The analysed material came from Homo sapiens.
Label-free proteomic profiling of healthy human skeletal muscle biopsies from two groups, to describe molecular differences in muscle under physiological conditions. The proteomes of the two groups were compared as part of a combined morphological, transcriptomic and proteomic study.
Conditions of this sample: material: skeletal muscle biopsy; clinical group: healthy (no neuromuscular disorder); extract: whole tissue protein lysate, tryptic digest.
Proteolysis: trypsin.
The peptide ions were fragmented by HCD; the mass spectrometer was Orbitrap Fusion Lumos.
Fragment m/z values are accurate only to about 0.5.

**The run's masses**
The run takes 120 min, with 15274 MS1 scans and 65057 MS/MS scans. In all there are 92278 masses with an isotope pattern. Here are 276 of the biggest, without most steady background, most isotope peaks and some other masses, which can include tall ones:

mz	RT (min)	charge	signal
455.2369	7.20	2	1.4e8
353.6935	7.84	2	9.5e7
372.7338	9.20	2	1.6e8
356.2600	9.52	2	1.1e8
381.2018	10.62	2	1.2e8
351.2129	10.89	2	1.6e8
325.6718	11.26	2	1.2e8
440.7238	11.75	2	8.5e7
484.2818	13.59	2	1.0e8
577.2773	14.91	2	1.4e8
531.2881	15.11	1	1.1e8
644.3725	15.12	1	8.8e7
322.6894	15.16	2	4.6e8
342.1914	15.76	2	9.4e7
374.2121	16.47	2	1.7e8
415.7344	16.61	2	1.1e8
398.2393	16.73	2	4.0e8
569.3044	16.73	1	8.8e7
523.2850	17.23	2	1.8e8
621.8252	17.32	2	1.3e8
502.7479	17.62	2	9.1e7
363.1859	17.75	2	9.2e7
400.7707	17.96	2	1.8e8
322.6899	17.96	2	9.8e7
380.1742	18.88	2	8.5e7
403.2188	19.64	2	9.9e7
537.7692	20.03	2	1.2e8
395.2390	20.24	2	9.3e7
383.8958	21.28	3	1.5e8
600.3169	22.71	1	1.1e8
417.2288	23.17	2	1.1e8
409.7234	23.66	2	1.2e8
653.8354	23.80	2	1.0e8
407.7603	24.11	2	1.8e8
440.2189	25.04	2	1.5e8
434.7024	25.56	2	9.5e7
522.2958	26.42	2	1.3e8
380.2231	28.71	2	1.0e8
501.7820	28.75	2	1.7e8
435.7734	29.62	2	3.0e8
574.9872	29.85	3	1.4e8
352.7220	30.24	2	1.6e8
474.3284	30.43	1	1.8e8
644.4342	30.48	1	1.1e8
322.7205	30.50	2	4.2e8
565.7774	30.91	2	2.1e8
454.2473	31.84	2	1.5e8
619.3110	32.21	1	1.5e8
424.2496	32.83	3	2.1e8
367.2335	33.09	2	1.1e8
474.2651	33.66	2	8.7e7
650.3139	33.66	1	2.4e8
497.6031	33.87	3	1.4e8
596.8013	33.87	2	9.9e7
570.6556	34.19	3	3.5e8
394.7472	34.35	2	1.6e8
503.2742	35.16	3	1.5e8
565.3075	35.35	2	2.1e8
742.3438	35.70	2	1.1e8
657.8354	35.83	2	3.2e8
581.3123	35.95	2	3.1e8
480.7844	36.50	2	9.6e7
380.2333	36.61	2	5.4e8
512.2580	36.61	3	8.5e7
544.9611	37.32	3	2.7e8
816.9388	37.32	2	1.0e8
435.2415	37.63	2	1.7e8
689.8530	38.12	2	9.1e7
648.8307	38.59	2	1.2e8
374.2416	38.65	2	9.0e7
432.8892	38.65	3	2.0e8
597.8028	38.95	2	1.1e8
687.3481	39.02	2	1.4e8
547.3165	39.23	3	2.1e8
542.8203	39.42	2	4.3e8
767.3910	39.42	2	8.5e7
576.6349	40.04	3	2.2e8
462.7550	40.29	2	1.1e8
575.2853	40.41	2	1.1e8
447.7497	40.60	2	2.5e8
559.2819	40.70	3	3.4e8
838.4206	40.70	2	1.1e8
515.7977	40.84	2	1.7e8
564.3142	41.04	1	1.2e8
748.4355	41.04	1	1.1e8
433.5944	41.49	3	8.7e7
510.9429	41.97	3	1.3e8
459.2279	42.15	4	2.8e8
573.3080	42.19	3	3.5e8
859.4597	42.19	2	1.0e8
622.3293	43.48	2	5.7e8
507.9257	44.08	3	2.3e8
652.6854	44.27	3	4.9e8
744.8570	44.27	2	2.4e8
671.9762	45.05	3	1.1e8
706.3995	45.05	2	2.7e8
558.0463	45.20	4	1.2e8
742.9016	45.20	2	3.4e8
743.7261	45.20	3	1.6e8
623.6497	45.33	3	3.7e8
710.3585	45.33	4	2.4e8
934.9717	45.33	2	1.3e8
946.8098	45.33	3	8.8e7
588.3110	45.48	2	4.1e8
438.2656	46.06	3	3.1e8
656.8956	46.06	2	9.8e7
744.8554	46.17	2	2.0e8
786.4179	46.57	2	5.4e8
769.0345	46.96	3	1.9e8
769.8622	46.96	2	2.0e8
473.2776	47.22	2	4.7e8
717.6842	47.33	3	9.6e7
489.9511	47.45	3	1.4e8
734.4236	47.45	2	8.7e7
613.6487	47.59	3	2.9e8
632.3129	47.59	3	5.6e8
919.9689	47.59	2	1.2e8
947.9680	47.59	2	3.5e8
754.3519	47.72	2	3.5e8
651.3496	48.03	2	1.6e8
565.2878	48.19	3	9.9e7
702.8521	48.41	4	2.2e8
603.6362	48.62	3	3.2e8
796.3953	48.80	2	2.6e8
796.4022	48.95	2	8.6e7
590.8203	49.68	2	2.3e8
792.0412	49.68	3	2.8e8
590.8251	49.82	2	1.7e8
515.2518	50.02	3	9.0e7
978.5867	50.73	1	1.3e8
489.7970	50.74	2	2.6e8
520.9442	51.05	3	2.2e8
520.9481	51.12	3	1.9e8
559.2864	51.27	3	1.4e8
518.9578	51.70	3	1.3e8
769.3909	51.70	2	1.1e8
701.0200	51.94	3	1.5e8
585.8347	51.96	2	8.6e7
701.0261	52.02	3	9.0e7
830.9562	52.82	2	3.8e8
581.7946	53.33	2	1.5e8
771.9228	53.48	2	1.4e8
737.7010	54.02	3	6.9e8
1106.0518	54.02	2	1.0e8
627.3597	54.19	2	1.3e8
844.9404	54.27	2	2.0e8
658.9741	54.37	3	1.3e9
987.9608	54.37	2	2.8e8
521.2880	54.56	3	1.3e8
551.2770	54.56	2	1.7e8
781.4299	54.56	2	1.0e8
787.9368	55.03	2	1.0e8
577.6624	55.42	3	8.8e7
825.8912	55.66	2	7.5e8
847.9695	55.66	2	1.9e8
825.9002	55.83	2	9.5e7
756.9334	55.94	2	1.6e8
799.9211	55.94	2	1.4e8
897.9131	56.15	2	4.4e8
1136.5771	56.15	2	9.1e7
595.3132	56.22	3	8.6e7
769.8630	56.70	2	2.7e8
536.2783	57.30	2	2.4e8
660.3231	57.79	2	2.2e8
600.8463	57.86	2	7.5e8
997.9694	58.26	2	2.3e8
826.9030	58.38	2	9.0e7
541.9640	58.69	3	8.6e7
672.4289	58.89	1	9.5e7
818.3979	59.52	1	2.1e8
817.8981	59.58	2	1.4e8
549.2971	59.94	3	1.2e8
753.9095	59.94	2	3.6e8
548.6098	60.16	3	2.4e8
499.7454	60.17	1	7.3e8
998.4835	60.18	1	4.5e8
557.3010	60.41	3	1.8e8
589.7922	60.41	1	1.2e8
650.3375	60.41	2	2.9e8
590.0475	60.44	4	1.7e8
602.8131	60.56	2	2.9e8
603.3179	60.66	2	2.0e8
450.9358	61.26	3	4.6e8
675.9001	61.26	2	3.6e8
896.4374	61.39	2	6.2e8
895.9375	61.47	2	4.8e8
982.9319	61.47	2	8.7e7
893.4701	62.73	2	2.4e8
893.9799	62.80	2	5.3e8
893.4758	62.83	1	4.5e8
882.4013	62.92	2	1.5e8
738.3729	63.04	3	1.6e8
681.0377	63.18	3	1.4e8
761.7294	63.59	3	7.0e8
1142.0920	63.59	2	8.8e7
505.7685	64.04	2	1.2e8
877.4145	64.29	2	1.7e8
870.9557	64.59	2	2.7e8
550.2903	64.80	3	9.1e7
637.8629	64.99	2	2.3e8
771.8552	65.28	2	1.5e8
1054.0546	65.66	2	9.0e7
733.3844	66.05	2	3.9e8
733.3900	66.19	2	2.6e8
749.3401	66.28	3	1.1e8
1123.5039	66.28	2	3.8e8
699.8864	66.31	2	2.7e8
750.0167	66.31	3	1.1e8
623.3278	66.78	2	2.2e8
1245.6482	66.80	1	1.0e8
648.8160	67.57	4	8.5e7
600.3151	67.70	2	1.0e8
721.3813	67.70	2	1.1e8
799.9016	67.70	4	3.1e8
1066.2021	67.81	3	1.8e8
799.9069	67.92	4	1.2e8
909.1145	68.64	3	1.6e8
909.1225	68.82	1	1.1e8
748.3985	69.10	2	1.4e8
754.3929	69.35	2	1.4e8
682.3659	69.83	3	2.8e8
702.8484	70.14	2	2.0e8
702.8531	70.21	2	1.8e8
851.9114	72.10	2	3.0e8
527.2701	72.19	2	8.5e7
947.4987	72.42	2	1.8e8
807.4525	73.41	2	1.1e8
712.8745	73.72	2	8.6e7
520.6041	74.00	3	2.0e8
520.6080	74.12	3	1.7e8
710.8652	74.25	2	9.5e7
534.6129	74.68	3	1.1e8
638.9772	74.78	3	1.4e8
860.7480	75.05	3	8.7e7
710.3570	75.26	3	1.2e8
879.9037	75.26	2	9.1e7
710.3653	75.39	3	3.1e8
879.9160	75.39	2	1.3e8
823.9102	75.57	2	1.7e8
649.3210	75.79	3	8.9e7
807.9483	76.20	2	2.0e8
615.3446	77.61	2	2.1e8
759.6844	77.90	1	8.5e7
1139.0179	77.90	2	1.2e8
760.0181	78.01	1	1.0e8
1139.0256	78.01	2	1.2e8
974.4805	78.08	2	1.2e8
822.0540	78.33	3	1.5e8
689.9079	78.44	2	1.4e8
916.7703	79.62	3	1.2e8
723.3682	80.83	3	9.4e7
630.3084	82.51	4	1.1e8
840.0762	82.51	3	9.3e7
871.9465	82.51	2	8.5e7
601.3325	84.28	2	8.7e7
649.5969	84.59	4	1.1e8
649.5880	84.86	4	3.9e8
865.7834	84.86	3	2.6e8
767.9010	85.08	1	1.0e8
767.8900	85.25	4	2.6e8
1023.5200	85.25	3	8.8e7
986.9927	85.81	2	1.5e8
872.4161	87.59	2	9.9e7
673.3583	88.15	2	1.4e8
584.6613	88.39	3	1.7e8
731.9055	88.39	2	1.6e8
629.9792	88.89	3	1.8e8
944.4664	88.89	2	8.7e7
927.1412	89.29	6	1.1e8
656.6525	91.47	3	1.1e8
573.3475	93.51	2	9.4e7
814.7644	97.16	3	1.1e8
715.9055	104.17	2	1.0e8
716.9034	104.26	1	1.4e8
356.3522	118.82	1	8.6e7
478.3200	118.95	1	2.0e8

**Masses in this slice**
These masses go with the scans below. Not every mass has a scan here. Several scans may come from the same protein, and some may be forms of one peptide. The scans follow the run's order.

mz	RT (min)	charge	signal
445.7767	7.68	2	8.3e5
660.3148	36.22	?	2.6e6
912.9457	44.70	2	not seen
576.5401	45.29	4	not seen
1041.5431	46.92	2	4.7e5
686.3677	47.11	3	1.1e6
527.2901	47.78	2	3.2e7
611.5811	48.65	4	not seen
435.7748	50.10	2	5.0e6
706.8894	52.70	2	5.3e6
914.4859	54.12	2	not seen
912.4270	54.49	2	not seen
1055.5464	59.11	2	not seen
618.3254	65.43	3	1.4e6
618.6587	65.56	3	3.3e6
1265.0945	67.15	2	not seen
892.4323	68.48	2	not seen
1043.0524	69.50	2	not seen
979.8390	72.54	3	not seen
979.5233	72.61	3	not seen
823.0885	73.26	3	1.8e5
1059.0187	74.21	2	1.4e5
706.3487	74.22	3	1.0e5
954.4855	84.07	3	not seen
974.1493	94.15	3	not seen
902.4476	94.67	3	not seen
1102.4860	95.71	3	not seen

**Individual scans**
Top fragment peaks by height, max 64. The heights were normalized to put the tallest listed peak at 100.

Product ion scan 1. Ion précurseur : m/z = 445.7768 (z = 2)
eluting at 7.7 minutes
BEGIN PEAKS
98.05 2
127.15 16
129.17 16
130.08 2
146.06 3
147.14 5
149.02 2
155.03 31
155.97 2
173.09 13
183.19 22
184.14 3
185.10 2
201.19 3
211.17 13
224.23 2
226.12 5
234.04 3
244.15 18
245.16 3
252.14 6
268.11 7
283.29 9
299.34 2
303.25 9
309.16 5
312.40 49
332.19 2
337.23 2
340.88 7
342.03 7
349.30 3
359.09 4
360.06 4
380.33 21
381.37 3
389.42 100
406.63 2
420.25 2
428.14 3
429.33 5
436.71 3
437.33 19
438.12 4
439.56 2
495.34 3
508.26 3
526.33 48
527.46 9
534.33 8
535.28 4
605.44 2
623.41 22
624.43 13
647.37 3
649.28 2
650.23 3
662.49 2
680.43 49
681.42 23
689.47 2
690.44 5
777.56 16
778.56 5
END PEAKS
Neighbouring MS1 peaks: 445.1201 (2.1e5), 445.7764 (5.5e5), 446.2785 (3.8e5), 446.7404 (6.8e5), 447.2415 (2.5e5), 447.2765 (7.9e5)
Labelled peaks: y1 = 147.14, y2 = 244.15, y4 = 429.33, y5 = 526.33, y6 = 623.41, y6++ = 312.40, y7 = 680.43, y7++ = 340.88, y8 = 777.56, y8++ = 389.42, b2 = 211.17, b3 = 268.11, b7 = 647.37, y1-H2O = 129.17, y2-H2O = 226.12, y6-H2O = 605.44, a2 = 183.19, y5 13C = 527.46, y7 13C = 681.42, y8 13C = 778.56
Candidates:
* LPGPPGKPK [99%]
Protein: Titin (TTN, Q8WZ42)

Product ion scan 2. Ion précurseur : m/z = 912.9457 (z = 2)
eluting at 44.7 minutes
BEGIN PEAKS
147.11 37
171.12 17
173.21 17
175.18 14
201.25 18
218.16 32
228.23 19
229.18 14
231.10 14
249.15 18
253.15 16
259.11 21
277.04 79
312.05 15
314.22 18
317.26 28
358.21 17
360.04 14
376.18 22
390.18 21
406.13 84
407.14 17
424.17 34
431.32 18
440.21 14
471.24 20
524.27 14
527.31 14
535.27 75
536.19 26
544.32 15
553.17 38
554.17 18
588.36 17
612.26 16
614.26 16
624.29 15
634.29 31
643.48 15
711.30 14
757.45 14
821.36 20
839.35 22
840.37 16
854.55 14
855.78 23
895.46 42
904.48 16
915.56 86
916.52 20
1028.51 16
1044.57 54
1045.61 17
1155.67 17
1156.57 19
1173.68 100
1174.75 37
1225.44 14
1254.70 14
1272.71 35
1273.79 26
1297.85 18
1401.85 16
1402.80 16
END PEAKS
Labelled peaks: y1 = 147.11, y2 = 218.16, y3 = 317.26, y5 = 544.32, y6 = 643.48, y7 = 757.45, y9 = 915.56, y10 = 1044.57, y11 = 1173.68, y12 = 1272.71, y13 = 1401.85, b2 = 277.04, b3 = 424.17, b4 = 553.17, y5-NH3 = 527.31, y11-NH3 = 1156.57, y12-H2O = 1254.70, b2-H2O = 259.11, b3-H2O = 406.13, b4-H2O = 535.27, b5-H2O = 634.29, a2 = 249.15, a5 = 624.29, b3-H2O 13C = 407.14, b4-H2O 13C = 536.19, b4 13C = 554.17, y9 13C = 916.52, y10 13C = 1045.61, y11 13C = 1174.75, y12 13C = 1273.79, y13 13C = 1402.80
Candidates:
* EFM[Oxidation]EVEEGTNVNIVAK [90%]
Protein: Titin (TTN, Q8WZ42)

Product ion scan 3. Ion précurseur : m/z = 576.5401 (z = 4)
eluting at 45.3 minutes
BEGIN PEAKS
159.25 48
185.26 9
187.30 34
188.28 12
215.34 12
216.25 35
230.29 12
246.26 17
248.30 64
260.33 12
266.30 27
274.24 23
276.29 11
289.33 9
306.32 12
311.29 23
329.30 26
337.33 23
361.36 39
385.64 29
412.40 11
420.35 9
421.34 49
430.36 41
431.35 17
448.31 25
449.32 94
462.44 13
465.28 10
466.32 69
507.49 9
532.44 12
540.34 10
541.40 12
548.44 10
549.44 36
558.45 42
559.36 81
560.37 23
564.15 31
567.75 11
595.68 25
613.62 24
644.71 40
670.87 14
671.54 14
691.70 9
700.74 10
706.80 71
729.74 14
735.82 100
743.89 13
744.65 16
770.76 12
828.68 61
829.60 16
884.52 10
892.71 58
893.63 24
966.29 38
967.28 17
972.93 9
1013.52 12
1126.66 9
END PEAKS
Labelled peaks: y2 = 260.33, y7 = 884.52, y8 = 1013.52, y8++ = 507.49, y9 = 1126.66, y9++ = 564.15, y10++ = 613.62, y11++ = 670.87, y13++ = 770.76, y14++ = 828.68, y15++ = 892.71, y16++ = 966.29, y16+++ = 644.71, b2 or b3++ = 187.30, y12++ or y17+++ = 706.80
Candidates:
* VSWFKDEADVLEDDRTHIK [99%]
Protein: Titin (TTN, Q8WZ42)

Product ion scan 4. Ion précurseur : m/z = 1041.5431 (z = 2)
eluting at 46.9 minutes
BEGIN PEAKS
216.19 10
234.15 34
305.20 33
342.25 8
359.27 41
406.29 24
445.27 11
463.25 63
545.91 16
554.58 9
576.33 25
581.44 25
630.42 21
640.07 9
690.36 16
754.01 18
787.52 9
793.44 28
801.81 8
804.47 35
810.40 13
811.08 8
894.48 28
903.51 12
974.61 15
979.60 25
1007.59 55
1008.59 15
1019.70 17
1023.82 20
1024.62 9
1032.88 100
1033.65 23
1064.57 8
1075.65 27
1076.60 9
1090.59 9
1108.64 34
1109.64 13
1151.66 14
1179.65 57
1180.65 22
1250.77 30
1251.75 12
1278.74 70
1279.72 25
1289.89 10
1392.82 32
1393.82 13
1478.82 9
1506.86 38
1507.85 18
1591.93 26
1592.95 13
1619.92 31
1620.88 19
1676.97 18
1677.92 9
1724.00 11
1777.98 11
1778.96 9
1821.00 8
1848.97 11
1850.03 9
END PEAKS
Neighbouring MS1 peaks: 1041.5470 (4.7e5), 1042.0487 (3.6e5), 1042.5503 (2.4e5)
Labelled peaks: y2 = 234.15, y3 = 305.20, y4 = 406.29, y5 = 463.25, y6 = 576.33, y7 = 690.36, y8 = 804.47, y9 = 903.51, y10 = 974.61, y11 = 1075.65, y13 = 1289.89, y17 = 1724.00, b3 = 359.27, b6 = 630.42, b7 = 793.44, b8 = 894.48, b9 = 1007.59, b10 = 1108.64, b11 = 1179.65, b12 = 1278.74, b12++ = 640.07, b13 = 1392.82, b14 = 1506.86, b14++ = 754.01, b15 = 1619.92, b16 = 1676.97, b17 = 1777.98, b18 = 1848.97, y5-H2O = 445.27, y8-NH3 = 787.52, b3-NH3 = 342.25, b10-H2O = 1090.59, a9 = 979.60, a11 = 1151.66, a12 = 1250.77, a14 = 1478.82, a15 = 1591.93, a2 or y2-H2O = 216.19, y18-H2O or a18 = 1821.00, prec-H2O++ = 1032.88, b9 13C = 1008.59, y11 13C = 1076.60, b10 13C = 1109.64, b11 13C = 1180.65, b12 13C = 1279.72, b13 13C = 1393.82, b14 13C = 1507.85, b15 13C = 1620.88, b16 13C = 1677.92, b17 13C = 1778.96, b18 13C = 1850.03
Candidates:
* RSDTGLYTITAVNNLGTASK [99%]
Protein: Titin (TTN, Q8WZ42)

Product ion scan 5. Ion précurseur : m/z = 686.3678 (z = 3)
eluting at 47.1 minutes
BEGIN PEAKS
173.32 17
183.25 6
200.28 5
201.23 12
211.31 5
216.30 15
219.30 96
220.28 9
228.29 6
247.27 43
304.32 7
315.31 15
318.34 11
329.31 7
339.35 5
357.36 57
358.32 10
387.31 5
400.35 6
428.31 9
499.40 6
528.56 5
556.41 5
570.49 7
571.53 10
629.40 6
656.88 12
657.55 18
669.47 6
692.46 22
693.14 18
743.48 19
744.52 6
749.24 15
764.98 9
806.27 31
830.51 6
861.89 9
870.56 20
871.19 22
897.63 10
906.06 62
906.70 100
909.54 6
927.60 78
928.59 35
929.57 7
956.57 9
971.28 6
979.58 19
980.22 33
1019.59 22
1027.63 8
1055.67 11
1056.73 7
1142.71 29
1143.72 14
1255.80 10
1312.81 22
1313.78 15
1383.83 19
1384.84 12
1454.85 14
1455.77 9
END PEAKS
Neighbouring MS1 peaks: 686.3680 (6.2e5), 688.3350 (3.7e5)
Labelled peaks: y3 = 357.36, y7 = 743.48, y8 = 830.51, y9 = 927.60, y10 = 1055.67, y10++ = 528.56, y11 = 1142.71, y12 = 1255.80, y13 = 1312.81, y13++ = 656.88, y14 = 1383.83, y14++ = 692.46, y15++ = 749.24, y16++ = 806.27, y17++ = 870.56, y18++ = 906.06, y19++ = 979.58, b2 = 247.27, b3 = 318.34, y3-H2O = 339.35, y6-NH3 = 629.40, y9-H2O = 909.54, a2 = 219.30, y3 13C = 358.32, y7 13C = 744.52, y9 13C = 928.59, y10 13C = 1056.73, y11 13C = 1143.72, y13 13C = 1313.78, y14 13C = 1384.84
Candidates:
* VFAENLAGLSKPSPSSDPIK [99%]
Protein: Titin (TTN, Q8WZ42)

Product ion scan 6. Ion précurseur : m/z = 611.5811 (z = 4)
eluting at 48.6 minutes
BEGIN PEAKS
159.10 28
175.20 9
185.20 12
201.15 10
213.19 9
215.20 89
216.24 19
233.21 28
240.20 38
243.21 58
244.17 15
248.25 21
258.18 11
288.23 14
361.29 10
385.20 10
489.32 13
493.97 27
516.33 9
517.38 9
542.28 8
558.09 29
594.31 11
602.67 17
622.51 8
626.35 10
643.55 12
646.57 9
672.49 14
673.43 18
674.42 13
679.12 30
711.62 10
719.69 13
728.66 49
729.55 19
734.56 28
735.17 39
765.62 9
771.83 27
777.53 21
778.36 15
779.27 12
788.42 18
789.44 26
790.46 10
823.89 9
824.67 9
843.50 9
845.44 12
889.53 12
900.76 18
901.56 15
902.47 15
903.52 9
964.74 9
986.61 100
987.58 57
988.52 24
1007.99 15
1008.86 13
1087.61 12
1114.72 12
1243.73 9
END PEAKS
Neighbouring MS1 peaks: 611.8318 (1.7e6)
Labelled peaks: y2 = 248.25, y3 = 361.29, y4 = 489.32, y6 = 673.43, y7 = 788.42, y8 = 889.53, y9 = 986.61, y9++ = 493.97, y10 = 1114.72, y10++ = 558.09, y11 = 1243.73, y11++ = 622.51, y12++ = 679.12, y13++ = 728.66, y15++ = 843.50, y16++ = 900.76, y17++ = 964.74, y18++ = 1007.99, b2 = 243.21, b4 = 516.33, b9 = 1087.61, b5-H2O = 626.35, a2 = 215.20, immonium W = 159.10, y9 13C = 987.58
Candidates:
* IEWSKNETVIEKPTDALQITK [99%]
Protein: Titin (TTN, Q8WZ42)

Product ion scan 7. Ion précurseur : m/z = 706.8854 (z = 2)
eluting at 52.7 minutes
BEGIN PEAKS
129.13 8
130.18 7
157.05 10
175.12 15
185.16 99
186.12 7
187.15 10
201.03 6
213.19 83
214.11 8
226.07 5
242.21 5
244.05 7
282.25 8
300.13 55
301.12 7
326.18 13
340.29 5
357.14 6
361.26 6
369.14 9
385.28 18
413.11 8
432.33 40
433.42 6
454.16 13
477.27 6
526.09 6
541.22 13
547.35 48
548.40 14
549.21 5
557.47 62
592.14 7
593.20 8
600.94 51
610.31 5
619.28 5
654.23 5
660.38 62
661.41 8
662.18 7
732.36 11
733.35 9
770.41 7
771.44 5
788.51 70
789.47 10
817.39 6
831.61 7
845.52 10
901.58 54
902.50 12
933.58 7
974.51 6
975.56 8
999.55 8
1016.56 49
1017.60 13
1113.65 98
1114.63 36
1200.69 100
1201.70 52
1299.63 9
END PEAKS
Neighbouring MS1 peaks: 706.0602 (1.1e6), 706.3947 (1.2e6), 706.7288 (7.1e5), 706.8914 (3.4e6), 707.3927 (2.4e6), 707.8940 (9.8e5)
Labelled peaks: y1 = 175.12, y3 = 361.26, y4 = 432.33, y5 = 547.35, y6 = 660.38, y7 = 788.51, y8 = 901.58, y9 = 1016.56, y10 = 1113.65, y10++ = 557.47, y11 = 1200.69, y11++ = 600.94, y12 = 1299.63, b2 = 213.19, b3 = 300.13, y7-H2O = 770.41, y9-NH3 = 999.55, b3-H2O = 282.25, a2 = 185.16, y4 13C = 433.42, y5 13C = 548.40, y6 13C = 661.41, y7 13C = 789.47, y8 13C = 902.50, y9 13C = 1017.60, y10 13C = 1114.63, y11 13C = 1201.70
Candidates:
* LVSPDLQLDASVR [90%]
Protein: Titin (TTN, Q8WZ42)

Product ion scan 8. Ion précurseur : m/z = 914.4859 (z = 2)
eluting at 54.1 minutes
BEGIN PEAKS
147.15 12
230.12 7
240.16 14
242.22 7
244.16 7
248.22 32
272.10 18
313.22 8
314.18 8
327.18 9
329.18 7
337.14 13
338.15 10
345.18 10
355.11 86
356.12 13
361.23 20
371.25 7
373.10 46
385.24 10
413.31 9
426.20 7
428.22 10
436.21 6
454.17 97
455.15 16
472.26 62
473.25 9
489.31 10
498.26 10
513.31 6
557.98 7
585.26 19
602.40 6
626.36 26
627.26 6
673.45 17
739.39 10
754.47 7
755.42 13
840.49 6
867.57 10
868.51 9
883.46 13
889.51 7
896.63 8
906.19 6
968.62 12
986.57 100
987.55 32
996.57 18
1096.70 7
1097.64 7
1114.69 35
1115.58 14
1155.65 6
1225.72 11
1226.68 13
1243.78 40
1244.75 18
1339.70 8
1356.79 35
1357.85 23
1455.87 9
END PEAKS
Relative to scan 6, this peptide measures about 615.34 Da lighter. The peaks in common include scan 6's y3, y4, y6, y8, y9, y10, y10++ and y11. Moved by the same mass: scan 6's b9 to 472.26 (b4 here).
Labelled peaks: y1 = 147.15, y2 = 248.22, y3 = 361.23, y4 = 489.31, y5 = 602.40, y6 = 673.45, y8 = 889.51, y9 = 986.57, y10 = 1114.69, y10++ = 557.98, y11 = 1243.78, y12 = 1356.79, y13 = 1455.87, b2 = 272.10, b3 = 373.10, b4 = 472.26, b5 = 585.26, b10 = 1155.65, b12 = 1339.70, y2-H2O = 230.12, y8-H2O++ = 436.21, y9-H2O = 968.62, y10-H2O = 1096.70, y11-H2O = 1225.72, b3-H2O = 355.11, b4-H2O = 454.17, a2 = 244.16, a3 = 345.18, b11 or y11-NH3 = 1226.68, b4 13C = 473.25, y9 13C = 987.55, y10 13C = 1115.58, y11 13C = 1244.75, y12 13C = 1357.85
Candidates:
* [Formyl]-NETVIEKPTDALQITK [90%]
Protein: Titin (TTN, Q8WZ42)

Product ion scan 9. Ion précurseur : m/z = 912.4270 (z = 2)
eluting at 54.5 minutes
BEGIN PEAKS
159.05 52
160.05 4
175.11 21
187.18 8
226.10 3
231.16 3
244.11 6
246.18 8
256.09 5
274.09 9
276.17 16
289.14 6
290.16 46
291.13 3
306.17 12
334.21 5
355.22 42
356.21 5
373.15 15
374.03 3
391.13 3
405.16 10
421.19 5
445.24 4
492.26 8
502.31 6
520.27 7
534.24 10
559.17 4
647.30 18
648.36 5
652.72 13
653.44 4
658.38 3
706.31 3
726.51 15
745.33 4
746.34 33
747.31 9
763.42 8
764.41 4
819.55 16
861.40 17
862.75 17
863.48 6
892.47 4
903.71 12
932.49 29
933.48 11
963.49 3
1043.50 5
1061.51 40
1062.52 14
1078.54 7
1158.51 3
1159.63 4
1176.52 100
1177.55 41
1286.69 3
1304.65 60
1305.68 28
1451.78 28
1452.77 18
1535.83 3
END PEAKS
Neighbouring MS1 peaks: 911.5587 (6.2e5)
Relative to scan 3, the neutral mass is about 479.29 Da lighter. Moved by the same mass, divided by the ion's charge: that scan's y7 to 405.16 (y3 here), y8 to 534.24 (y4 here), y9 to 647.30 (y5 here), y15++ to 652.72 (y11++ here), y16++ to 726.51 (y12++ here).
Labelled peaks: y1 = 175.11, y2 = 290.16, y3 = 405.16, y4 = 534.24, y5 = 647.30, y6 = 746.34, y7 = 861.40, y8 = 932.49, y9 = 1061.51, y10 = 1176.52, y11 = 1304.65, y11++ = 652.72, y12 = 1451.78, y12++ = 726.51, y13++ = 819.55, y14++ = 862.75, b2 = 187.18, b3 = 373.15, b4 = 520.27, b5 = 648.36, b6 = 763.42, b7 = 892.47, b8 = 963.49, b9 = 1078.54, y9-H2O = 1043.50, y10-H2O = 1158.51, y11-H2O = 1286.69, b3-H2O = 355.22, b4-H2O = 502.31, b6-H2O = 745.33, a4 = 492.26, prec-H2O++ = 903.71, immonium W = 159.05, b3 13C = 374.03, y6 13C = 747.31, b6 13C = 764.41, y8 13C = 933.48, y9 13C = 1062.52, y11 13C = 1305.68, y12 13C = 1452.77
Candidates:
* VSWFKDEADVLEDDR [99%]
Protein: Titin (TTN, Q8WZ42)

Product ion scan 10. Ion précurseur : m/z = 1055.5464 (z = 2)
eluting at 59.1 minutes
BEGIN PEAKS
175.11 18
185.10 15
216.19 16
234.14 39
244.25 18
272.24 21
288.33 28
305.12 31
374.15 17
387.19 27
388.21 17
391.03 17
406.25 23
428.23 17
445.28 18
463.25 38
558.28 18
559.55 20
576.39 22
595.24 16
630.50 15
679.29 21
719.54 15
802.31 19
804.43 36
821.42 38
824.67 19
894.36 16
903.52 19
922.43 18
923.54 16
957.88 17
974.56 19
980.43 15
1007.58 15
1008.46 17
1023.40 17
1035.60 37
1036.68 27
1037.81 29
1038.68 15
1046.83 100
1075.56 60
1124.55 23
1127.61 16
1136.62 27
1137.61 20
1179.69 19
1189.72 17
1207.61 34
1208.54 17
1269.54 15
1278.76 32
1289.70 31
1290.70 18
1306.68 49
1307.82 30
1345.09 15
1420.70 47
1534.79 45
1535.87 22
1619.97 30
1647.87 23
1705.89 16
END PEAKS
Against scan 4, the neutral mass is about 28.01 Da heavier. Recurring here: that scan's y4, y5, y6, y8, y9, y10, y11 and y13. Shifted by that mass: scan 4's b3 to 387.19, b7 to 821.42, b8 to 922.43, b9 to 1035.60, b10 to 1136.62.
Labelled peaks: y2 = 234.14, y3 = 305.12, y4 = 406.25, y5 = 463.25, y6 = 576.39, y8 = 804.43, y9 = 903.52, y10 = 974.56, y11 = 1075.56, y13 = 1289.70, b1 = 185.10, b2 = 272.24, b3 = 387.19, b7 = 821.42, b8 = 922.43, b9 = 1035.60, b10 = 1136.62, b11 = 1207.61, b12 = 1306.68, b13 = 1420.70, b14 = 1534.79, b15 = 1647.87, b15++ = 824.67, y2-H2O = 216.19, y5-H2O = 445.28, y6-H2O = 558.28, y17-H2O = 1705.89, a2 = 244.25, a8 = 894.36, a9 = 1007.58, prec-H2O++ = 1046.83, b9 13C = 1036.68, b10 13C = 1137.61, b11 13C = 1208.54, y13 13C = 1290.70, b12 13C = 1307.82, b14 13C = 1535.87
Candidates:
* [Formyl]-RSDTGLYTITAVNNLGTASK [85%]
* another sequence or form [15%]
Protein: Titin (TTN, Q8WZ42)

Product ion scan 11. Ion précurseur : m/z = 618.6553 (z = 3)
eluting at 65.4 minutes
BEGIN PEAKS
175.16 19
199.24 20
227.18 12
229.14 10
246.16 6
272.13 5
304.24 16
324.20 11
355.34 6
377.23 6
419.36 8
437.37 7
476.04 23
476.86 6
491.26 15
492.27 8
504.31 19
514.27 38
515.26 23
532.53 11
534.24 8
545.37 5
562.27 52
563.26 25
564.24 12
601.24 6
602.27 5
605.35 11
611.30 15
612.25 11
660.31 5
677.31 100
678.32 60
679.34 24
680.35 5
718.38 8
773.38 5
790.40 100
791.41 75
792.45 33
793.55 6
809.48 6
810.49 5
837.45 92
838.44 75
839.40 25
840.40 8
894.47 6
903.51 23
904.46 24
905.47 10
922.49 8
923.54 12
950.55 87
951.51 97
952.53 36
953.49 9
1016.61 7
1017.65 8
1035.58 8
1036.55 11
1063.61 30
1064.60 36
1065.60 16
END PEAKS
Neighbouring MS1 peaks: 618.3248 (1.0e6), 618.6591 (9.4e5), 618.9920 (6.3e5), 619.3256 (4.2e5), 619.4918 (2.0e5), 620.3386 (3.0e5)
Labelled peaks: y1 = 175.16, y2 = 246.16, y3 = 377.23, y4 = 491.26, y5 = 562.27, y6 = 677.31, y7 = 790.40, y8 = 903.51, y9 = 1016.61, b2 = 272.13, b4 = 514.27, b5 = 611.30, b7 = 837.45, b7++ = 419.36, b8 = 950.55, b8++ = 476.04, b9 = 1063.61, b9++ = 532.53, y2-NH3 = 229.14, y5-NH3 = 545.37, y6-NH3 = 660.31, y7-NH3 = 773.38, a7 = 809.48, y5 13C = 563.26
Candidates:
* DRLEPPELILDANMAR at M+1 [55%]
* DRLEPPELILDAN[Deamidated]MAR [15%]
* another sequence or form [30%]
Protein: Titin (TTN, Q8WZ42), if the peptide is right

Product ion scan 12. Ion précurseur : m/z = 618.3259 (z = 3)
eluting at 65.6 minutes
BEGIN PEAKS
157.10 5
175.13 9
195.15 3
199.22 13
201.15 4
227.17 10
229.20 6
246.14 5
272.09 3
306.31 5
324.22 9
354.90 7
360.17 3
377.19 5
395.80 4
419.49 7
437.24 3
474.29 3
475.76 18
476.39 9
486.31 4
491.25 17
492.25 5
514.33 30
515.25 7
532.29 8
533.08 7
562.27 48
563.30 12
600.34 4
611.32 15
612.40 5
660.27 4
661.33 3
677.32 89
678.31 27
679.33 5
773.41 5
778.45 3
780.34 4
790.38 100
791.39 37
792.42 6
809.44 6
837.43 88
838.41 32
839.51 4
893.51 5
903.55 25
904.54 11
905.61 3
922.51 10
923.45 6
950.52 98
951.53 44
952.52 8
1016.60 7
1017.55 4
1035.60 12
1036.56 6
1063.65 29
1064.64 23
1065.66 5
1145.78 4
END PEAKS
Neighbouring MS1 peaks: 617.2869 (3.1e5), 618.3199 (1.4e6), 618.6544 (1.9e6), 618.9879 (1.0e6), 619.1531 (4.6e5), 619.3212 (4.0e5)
Labelled peaks: y1 = 175.13, y2 = 246.14, y3 = 377.19, y4 = 491.25, y5 = 562.27, y6 = 677.32, y7 = 790.38, y7++ = 395.80, y8 = 903.55, y9 = 1016.60, b2 = 272.09, b4 = 514.33, b5 = 611.32, b5++ = 306.31, b6++ = 354.90, b7 = 837.43, b8 = 950.52, b8++ = 475.76, b9 = 1063.65, b9++ = 532.29, y1-H2O = 157.10, y2-NH3 = 229.20, y3-NH3 = 360.17, y4-NH3 = 474.29, y6-NH3 = 660.27, y7-NH3 = 773.41, a4 = 486.31, a7 = 809.44, a8 = 922.51, a9 = 1035.60, y4 13C = 492.25, b4 13C = 515.25, y5 13C = 563.30, b5 13C = 612.40, y6 13C = 678.31, b7 13C = 838.41, y8 13C = 904.54, b8 13C = 951.53, y9 13C = 1017.55, b9 13C = 1064.64
Candidates:
* DRLEPPELILDANMAR [99%]
Protein: Titin (TTN, Q8WZ42)

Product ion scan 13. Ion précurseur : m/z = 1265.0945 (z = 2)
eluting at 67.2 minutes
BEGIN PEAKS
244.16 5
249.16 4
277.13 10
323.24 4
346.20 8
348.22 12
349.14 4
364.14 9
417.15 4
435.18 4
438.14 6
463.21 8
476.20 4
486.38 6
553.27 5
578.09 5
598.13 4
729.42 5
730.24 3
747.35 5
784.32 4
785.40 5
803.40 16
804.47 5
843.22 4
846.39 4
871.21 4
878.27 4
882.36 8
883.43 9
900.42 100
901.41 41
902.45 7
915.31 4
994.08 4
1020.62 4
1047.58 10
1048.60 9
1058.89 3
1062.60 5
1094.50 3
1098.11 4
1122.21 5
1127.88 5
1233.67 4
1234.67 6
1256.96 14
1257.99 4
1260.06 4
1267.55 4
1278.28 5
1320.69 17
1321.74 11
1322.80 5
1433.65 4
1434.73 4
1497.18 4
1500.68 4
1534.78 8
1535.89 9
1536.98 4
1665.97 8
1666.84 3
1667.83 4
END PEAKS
Labelled peaks: y4 = 348.22, y8 = 803.40, y9 = 900.42, y10 = 1047.58, y11 = 1233.67, y12 = 1320.69, y13 = 1433.65, y14 = 1534.78, y15 = 1665.97, b2 = 277.13, b3 = 364.14, y8-H2O = 785.40, y9-H2O = 882.36, y9-NH3 = 883.43, b3-H2O = 346.20, b8-H2O = 846.39, a2 = 249.16, a4 = 435.18, y5 or b4 = 463.21, prec-NH3++ = 1256.96, y8 13C = 804.47, y9 13C = 901.41, y12 13C = 1321.74, y13 13C = 1434.73, y14 13C = 1535.89, y15 13C = 1666.84
Candidates:
* FESVSADQMTLSWFPPKDDGGSK [90%]
Protein: Titin (TTN, Q8WZ42)

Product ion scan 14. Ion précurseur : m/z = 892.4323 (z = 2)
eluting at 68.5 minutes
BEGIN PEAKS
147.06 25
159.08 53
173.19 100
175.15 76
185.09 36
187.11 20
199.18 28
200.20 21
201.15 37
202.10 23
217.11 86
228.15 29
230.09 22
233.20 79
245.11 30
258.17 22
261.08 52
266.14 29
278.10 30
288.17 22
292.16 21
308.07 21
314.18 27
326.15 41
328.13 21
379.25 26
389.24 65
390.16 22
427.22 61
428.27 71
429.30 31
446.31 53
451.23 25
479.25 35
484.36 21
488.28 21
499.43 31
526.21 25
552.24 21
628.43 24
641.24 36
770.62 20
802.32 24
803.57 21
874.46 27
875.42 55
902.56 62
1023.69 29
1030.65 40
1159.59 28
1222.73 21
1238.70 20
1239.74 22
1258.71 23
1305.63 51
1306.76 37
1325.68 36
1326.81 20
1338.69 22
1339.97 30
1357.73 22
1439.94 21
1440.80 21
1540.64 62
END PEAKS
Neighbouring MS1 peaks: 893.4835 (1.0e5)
Labelled peaks: y1 = 175.15, y2 = 326.15, y3 = 427.22, y4 = 526.21, y5 = 641.24, y11 = 1305.63, b4 = 479.25, b7 = 802.32, b9 = 1030.65, b11 = 1258.71, b12 = 1357.73, y2-H2O = 308.07, b13-H2O = 1440.80, a2 = 201.15, a3 = 314.18, a4 or b8++ = 451.23, y11 13C = 1306.76
Candidates:
* DILHPPEVELDVTC[Trioxidation]R [85%]
* another sequence or form [15%]
Protein: Titin (TTN, Q8WZ42)

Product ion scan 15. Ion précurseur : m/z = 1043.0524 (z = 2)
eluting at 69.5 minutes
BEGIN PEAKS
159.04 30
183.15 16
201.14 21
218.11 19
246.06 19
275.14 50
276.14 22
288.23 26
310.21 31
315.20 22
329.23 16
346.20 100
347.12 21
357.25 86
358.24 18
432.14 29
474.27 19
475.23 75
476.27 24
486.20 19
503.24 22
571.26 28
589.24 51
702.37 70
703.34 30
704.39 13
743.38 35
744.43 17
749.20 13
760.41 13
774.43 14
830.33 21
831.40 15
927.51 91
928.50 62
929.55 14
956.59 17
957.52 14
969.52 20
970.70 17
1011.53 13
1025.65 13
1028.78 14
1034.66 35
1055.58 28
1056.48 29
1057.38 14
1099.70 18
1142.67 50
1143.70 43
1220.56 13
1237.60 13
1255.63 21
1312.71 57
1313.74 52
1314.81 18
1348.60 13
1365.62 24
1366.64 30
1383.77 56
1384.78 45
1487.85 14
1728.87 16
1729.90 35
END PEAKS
Compared with scan 5, this peptide measures about 28.01 Da heavier. Recurring here: scan 5's y3, y7, y9, y10, y11, y13, y14 and y15++. Shifted by that mass: that scan's b2 to 275.14, b3 to 346.20.
Labelled peaks: y3 = 357.25, y7 = 743.38, y9 = 927.51, y10 = 1055.58, y11 = 1142.67, y13 = 1312.71, y14 = 1383.77, y15++ = 749.20, b2 = 275.14, b3 = 346.20, b4 = 475.23, b5 = 589.24, b6 = 702.37, b17 = 1728.87, y14-NH3 = 1366.64, b5-H2O = 571.26, b8 or y8 = 830.33, b12-H2O or y12-H2O = 1237.60, b12 or y12 = 1255.63, y3 13C = 358.24, b4 13C = 476.27, b6 13C = 703.34, y7 13C = 744.43, y9 13C = 928.50, y11 13C = 1143.70, y13 13C = 1313.74, y14 13C = 1384.78
Candidates:
* [Formyl]-VFAENLAGLSKPSPSSDPIK [90%]
Protein: Titin (TTN, Q8WZ42)

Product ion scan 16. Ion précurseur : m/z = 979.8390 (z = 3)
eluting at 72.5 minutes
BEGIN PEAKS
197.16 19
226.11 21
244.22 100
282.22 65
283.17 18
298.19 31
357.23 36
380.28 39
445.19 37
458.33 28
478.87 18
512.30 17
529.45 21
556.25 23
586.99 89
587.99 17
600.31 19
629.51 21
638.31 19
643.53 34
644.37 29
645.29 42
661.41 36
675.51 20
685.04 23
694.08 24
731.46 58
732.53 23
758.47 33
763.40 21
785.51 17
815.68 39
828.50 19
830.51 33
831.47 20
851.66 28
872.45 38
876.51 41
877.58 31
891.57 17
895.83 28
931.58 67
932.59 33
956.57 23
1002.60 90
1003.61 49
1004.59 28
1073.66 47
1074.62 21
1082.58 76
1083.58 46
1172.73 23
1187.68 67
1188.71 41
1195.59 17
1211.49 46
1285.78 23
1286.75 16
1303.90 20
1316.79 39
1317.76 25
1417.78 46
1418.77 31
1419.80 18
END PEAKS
Labelled peaks: y2 = 244.22, y3 = 357.23, y4 = 458.33, y6 = 731.46, y7 = 830.51, y8 = 931.58, y9 = 1002.60, y10 = 1073.66, y11 = 1188.71, y12 = 1317.76, y13 = 1418.77, y23++ = 1211.49, y25++ = 1303.90, y2-H2O = 226.11, b12-H2O = 1172.73, y6 13C = 732.53, y7 13C = 831.47, y8 13C = 932.59, y9 13C = 1003.61, y13 13C = 1419.80
Candidates:
* FSPPSPPGKPVVTDITEN[Deamidated]AATVSWTLPK [50%]
* FSPPSPPGKPVVTDITENAATVSWTLPK at M+1 [20%]
* another sequence or form [30%]
Protein: Titin (TTN, Q8WZ42), if the peptide is right

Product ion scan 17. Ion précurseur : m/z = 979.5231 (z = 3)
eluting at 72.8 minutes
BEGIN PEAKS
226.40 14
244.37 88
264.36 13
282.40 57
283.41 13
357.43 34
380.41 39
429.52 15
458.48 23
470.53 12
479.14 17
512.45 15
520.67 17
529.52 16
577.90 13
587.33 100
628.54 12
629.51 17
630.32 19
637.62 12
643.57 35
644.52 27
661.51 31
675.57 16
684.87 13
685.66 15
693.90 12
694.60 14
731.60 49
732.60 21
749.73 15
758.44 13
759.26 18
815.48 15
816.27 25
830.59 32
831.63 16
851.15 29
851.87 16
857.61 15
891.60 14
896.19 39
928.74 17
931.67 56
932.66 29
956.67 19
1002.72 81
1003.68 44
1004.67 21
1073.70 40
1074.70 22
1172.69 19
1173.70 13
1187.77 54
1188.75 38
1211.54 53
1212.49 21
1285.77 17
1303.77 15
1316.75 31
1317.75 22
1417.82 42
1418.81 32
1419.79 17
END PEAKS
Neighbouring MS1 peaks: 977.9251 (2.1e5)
Labelled peaks: y2 = 244.37, y3 = 357.43, y4 = 458.48, y5 = 644.52, y6 = 731.60, y7 = 830.59, y8 = 931.67, y9 = 1002.72, y10 = 1073.70, y11 = 1187.77, y12 = 1316.75, y13 = 1417.82, y23++ = 1211.54, b12-H2O = 1172.69, y6 13C = 732.60, y7 13C = 831.63, b12-H2O 13C = 1173.70, y11 13C = 1188.75, y12 13C = 1317.75, y13 13C = 1418.81
Candidates:
* FSPPSPPGKPVVTDITENAATVSWTLPK [99%]
Protein: Titin (TTN, Q8WZ42)

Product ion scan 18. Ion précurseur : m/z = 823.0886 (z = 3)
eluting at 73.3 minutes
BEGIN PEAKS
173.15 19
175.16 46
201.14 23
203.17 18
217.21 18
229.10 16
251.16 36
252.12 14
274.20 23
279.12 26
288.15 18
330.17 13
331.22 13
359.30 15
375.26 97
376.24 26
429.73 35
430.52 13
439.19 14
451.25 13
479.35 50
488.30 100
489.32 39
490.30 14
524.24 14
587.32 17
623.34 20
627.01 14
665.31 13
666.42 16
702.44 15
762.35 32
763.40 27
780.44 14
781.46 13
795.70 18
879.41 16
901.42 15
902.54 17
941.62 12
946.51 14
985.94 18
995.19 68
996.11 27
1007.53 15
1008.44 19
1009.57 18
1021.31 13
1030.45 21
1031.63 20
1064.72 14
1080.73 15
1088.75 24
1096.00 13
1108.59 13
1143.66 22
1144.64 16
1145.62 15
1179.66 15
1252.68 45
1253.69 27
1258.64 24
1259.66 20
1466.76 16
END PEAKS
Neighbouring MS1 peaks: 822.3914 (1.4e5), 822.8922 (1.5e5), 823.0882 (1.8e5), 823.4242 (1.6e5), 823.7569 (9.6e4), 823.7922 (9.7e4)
Relative to scan 14, the neutral mass is about 683.39 Da heavier. Shared peaks include that scan's b4, b9, b11 and y1. Shifted by that mass: that scan's y2 to 1009.57 (y8 here).
Labelled peaks: y1 = 175.16, y2 = 274.20, y3 = 375.26, y4 = 488.30, y5 = 587.32, y6 = 702.44, y7++ = 429.73, y8 = 1009.57, y16++ = 946.51, y17++ = 995.19, b2 = 229.10, b4 = 479.35, b8 = 901.42, b9 = 1030.45, b10 = 1143.66, b11 = 1258.64, b19-H2O++ = 1088.75, a2 = 201.14, b8++ or a4 = 451.25, y3 13C = 376.24, y4 13C = 489.32, b10 13C = 1144.64, b11 13C = 1259.66
Candidates:
* DILHPPEVELDVTC[Trioxidation]RDVITVR [85%]
* another sequence or form [15%]
Protein: Titin (TTN, Q8WZ42)

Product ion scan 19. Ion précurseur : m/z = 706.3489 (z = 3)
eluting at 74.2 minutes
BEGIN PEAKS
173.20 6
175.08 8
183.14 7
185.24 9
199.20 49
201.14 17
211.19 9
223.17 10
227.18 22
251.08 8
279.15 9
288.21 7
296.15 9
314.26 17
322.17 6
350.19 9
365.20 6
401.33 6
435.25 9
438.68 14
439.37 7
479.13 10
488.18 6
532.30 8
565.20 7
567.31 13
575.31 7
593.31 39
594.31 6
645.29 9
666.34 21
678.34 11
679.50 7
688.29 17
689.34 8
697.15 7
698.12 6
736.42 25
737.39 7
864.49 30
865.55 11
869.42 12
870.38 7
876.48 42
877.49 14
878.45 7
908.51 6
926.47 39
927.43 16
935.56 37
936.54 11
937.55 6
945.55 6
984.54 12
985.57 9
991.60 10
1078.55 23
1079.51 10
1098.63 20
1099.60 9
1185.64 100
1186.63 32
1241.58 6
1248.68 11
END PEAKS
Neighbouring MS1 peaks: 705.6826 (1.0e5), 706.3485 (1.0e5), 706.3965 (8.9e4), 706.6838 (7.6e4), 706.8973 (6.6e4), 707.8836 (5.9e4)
Labelled peaks: y3 = 365.20, y3++ = 183.14, y5 = 567.31, y6 = 666.34, y8 = 876.48, y8++ = 438.68, y9 = 991.60, y10 = 1078.55, y12 = 1248.68, b2 = 279.15, b3 = 350.19, b4 = 479.13, b5 = 593.31, b7 = 869.42, b7++ = 435.25, b8 = 926.47, b11 = 1241.58, b5-H2O = 575.31, b6-H2O = 688.29, b8-H2O = 908.51, a3 = 322.17, b5 13C = 594.31, b7 13C = 870.38, y8 13C = 877.49, b8 13C = 927.43, y10 13C = 1079.51
Candidates:
* [Formyl]-IHAENLYGISDPLVSDSMK [85%]
* another sequence or form [15%]
Protein: Titin (TTN, Q8WZ42)

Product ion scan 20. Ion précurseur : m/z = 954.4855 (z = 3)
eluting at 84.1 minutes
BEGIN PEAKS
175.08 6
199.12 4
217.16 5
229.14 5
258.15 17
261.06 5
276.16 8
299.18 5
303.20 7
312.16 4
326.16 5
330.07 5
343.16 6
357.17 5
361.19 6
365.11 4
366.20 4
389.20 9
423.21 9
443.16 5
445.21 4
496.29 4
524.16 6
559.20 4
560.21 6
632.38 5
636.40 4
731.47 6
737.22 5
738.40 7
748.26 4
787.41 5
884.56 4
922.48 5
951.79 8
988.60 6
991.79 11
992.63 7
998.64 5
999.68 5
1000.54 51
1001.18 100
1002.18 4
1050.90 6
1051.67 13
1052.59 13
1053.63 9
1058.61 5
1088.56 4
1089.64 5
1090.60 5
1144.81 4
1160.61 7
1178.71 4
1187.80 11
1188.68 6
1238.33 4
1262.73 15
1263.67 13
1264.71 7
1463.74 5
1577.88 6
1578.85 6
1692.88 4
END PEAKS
Labelled peaks: y1 = 175.08, y2 = 303.20, y5 = 731.47, y8 = 1052.59, y10 = 1262.73, y13 = 1463.74, y14 = 1577.88, y15 = 1692.88, y18++ = 1000.54, y21++ = 1187.80, b3 = 276.16, b4 = 389.20, y18-H2O++ = 991.79, y21-H2O++ = 1178.71, b3-H2O = 258.15, a4 = 361.19, y8 13C = 1053.63, y10 13C = 1263.67, y14 13C = 1578.85
Candidates:
* GSMLVSWTPPLDNGGSPITGYWLEKR [99%]
Protein: Titin (TTN, Q8WZ42)

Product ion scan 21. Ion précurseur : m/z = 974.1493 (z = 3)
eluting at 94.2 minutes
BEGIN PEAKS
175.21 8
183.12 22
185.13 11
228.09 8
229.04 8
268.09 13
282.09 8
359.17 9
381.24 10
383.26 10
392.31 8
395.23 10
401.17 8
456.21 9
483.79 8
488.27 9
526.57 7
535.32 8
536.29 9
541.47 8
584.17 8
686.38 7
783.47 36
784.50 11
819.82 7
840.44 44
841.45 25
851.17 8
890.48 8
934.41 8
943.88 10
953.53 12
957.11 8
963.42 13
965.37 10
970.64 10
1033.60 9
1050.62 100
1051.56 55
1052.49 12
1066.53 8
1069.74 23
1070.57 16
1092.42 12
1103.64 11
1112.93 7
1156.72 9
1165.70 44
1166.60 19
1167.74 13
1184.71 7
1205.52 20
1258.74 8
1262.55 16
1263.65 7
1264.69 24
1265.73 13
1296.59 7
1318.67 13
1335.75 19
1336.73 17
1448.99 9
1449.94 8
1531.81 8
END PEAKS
Labelled peaks: y1 = 175.21, y3 = 401.17, y4 = 488.27, y6 = 686.38, y7 = 783.47, y7++ = 392.31, y8 = 840.44, y9 = 953.53, y10 = 1050.62, y11 = 1165.70, y12 = 1264.69, y13 = 1335.75, b7 = 963.42, b8 = 1092.42, b9 = 1205.52, b10 = 1262.55, b19++ = 1069.74, y3-H2O = 383.26, y10-NH3 = 1033.60, y13-NH3 = 1318.67, y19-H2O++ = 970.64, b14-H2O++ = 819.82, y7 13C = 784.50, y8 13C = 841.45, y10 13C = 1051.56, b10 13C = 1263.65, y12 13C = 1265.73, y13 13C = 1336.73
Candidates:
* FGC[Glutathione]GPPVEIGPILAVDPLGPPTSPER [75%]
* another sequence or form [25%]
Protein: Titin (TTN, Q8WZ42), if the peptide is right

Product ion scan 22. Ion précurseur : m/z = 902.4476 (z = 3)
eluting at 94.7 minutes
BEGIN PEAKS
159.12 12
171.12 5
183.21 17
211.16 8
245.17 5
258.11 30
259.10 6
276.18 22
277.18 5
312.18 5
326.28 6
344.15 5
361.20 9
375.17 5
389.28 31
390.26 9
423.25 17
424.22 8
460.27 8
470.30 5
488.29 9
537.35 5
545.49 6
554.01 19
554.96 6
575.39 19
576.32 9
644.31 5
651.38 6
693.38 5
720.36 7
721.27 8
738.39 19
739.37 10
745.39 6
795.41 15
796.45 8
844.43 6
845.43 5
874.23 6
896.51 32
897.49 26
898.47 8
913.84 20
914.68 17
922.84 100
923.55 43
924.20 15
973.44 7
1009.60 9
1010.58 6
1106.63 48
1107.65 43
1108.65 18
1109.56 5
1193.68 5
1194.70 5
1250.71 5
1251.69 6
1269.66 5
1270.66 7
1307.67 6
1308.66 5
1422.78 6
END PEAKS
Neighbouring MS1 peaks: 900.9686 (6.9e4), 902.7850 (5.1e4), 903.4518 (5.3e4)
Relative to scan 20, this peptide measures about 156.11 Da lighter. Moved by the same mass, divided by the ion's charge: that scan's y5 to 575.39 (y4 here), y8 to 896.51 (y7 here), y10 to 1106.63 (y9 here), y13 to 1307.67 (y12 here), y18++ to 922.84 (y17++ here).
Labelled peaks: y4 = 575.39, y5 = 738.39, y6 = 795.41, y7 = 896.51, y8 = 1009.60, y9 = 1106.63, y9++ = 554.01, y10 = 1193.68, y11 = 1250.71, y12 = 1307.67, y16++ = 874.23, y17++ = 922.84, b5 = 488.29, b5-H2O = 470.30, b8-H2O = 844.43, a4 = 361.20, a5 = 460.27, b3-H2O or y2-H2O = 258.11, y2 or b3 = 276.18, y3 or b4 = 389.28, immonium W = 159.12, y4 13C = 576.32, y5 13C = 739.37, y6 13C = 796.45, y8 13C = 1010.58, y9 13C = 1107.65, y12 13C = 1308.66
Candidates:
* GSMLVSWTPPLDNGGSPITGYWLEK [99%]
Protein: Titin (TTN, Q8WZ42)

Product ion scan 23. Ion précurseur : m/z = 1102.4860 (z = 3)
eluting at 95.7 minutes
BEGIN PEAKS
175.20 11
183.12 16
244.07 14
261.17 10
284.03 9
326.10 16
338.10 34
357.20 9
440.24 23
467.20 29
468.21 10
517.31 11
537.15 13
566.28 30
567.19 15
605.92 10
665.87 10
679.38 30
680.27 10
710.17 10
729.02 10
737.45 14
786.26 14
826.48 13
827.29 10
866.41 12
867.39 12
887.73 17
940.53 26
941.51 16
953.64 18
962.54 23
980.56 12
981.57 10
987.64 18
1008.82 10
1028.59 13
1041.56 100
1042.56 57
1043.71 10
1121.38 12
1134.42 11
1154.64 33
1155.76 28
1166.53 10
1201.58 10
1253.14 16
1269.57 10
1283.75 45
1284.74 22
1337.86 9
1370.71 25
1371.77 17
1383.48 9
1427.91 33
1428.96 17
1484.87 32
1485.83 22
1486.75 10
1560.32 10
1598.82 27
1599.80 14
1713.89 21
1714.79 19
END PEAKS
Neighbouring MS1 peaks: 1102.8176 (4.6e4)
Labelled peaks: y1 = 175.20, y2 = 338.10, y3 = 467.20, y4 = 566.28, y5 = 679.38, y6 = 826.48, y7 = 940.53, y8 = 1041.56, y9 = 1154.64, y10 = 1283.75, y11 = 1370.71, y12 = 1427.91, y14 = 1598.82, y15 = 1713.89, y17++ = 962.54, b2 = 244.07, b5 = 866.41, y17-H2O++ = 953.64, b7-H2O = 1121.38, b24++ or y13 = 1484.87, y3 13C = 468.21, y4 13C = 567.19, y5 13C = 680.27, y7 13C = 941.51, y8 13C = 1042.56, y9 13C = 1155.76, y10 13C = 1284.74, y11 13C = 1371.77, y12 13C = 1428.96, y14 13C = 1599.80, y15 13C = 1714.79
Candidates:
* ENC[Glutathione]TISWENPLDNGGSEITNFIVEYR [85%]
* another sequence or form [15%]
Protein: Titin (TTN, Q8WZ42)

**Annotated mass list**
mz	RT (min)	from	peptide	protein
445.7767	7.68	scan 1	LPGPPGKPK	TTN
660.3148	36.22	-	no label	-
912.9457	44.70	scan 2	EFM[Oxidation]EVEEGTNVNIVAK	TTN
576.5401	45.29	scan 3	VSWFKDEADVLEDDRTHIK	TTN
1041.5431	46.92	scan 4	RSDTGLYTITAVNNLGTASK	TTN
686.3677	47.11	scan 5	VFAENLAGLSKPSPSSDPIK	TTN
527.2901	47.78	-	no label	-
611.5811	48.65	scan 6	IEWSKNETVIEKPTDALQITK	TTN
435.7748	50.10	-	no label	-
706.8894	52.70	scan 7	LVSPDLQLDASVR	TTN
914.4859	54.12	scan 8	[Formyl]-NETVIEKPTDALQITK	TTN
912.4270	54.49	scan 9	VSWFKDEADVLEDDR	TTN
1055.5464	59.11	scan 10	[Formyl]-RSDTGLYTITAVNNLGTASK	TTN
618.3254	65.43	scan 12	DRLEPPELILDANMAR	TTN
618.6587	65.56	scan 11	DRLEPPELILDANMAR at M+1 (uncertain)	TTN, if the peptide is right
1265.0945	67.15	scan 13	FESVSADQMTLSWFPPKDDGGSK	TTN
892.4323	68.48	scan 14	DILHPPEVELDVTC[Trioxidation]R	TTN
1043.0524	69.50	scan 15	[Formyl]-VFAENLAGLSKPSPSSDPIK	TTN
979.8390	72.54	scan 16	FSPPSPPGKPVVTDITEN[Deamidated]AATVSWTLPK (uncertain)	TTN, if the peptide is right
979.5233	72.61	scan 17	FSPPSPPGKPVVTDITENAATVSWTLPK	TTN
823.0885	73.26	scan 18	DILHPPEVELDVTC[Trioxidation]RDVITVR	TTN
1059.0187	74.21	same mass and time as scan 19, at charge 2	[Formyl]-IHAENLYGISDPLVSDSMK	TTN
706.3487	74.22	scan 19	[Formyl]-IHAENLYGISDPLVSDSMK	TTN
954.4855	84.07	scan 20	GSMLVSWTPPLDNGGSPITGYWLEKR	TTN
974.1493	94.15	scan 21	FGC[Glutathione]GPPVEIGPILAVDPLGPPTSPER (uncertain)	TTN, if the peptide is right
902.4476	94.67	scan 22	GSMLVSWTPPLDNGGSPITGYWLEK	TTN
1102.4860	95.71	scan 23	ENC[Glutathione]TISWENPLDNGGSEITNFIVEYR	TTN

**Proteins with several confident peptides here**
- Scans 1, 2, 3, 4, 5, 6, 7, 8, 9, 10, 12, 13, 14, 15, 17, 18, 19, 20, 22 and 23: 18 peptides of Titin (TTN, Q8WZ42). These scans cover residues 16357-16377, 16525-16533, 16540-16565, 17051-17066, 17115-17134, 17153-17175, 17446-17458, 17777-17795, 17913-17931, 18138-18153, 18628-18655, 18704-18723, 18828-18848 and 18943-18968 of its 34350 residues. Scans 11, 16 and 21 may belong here too.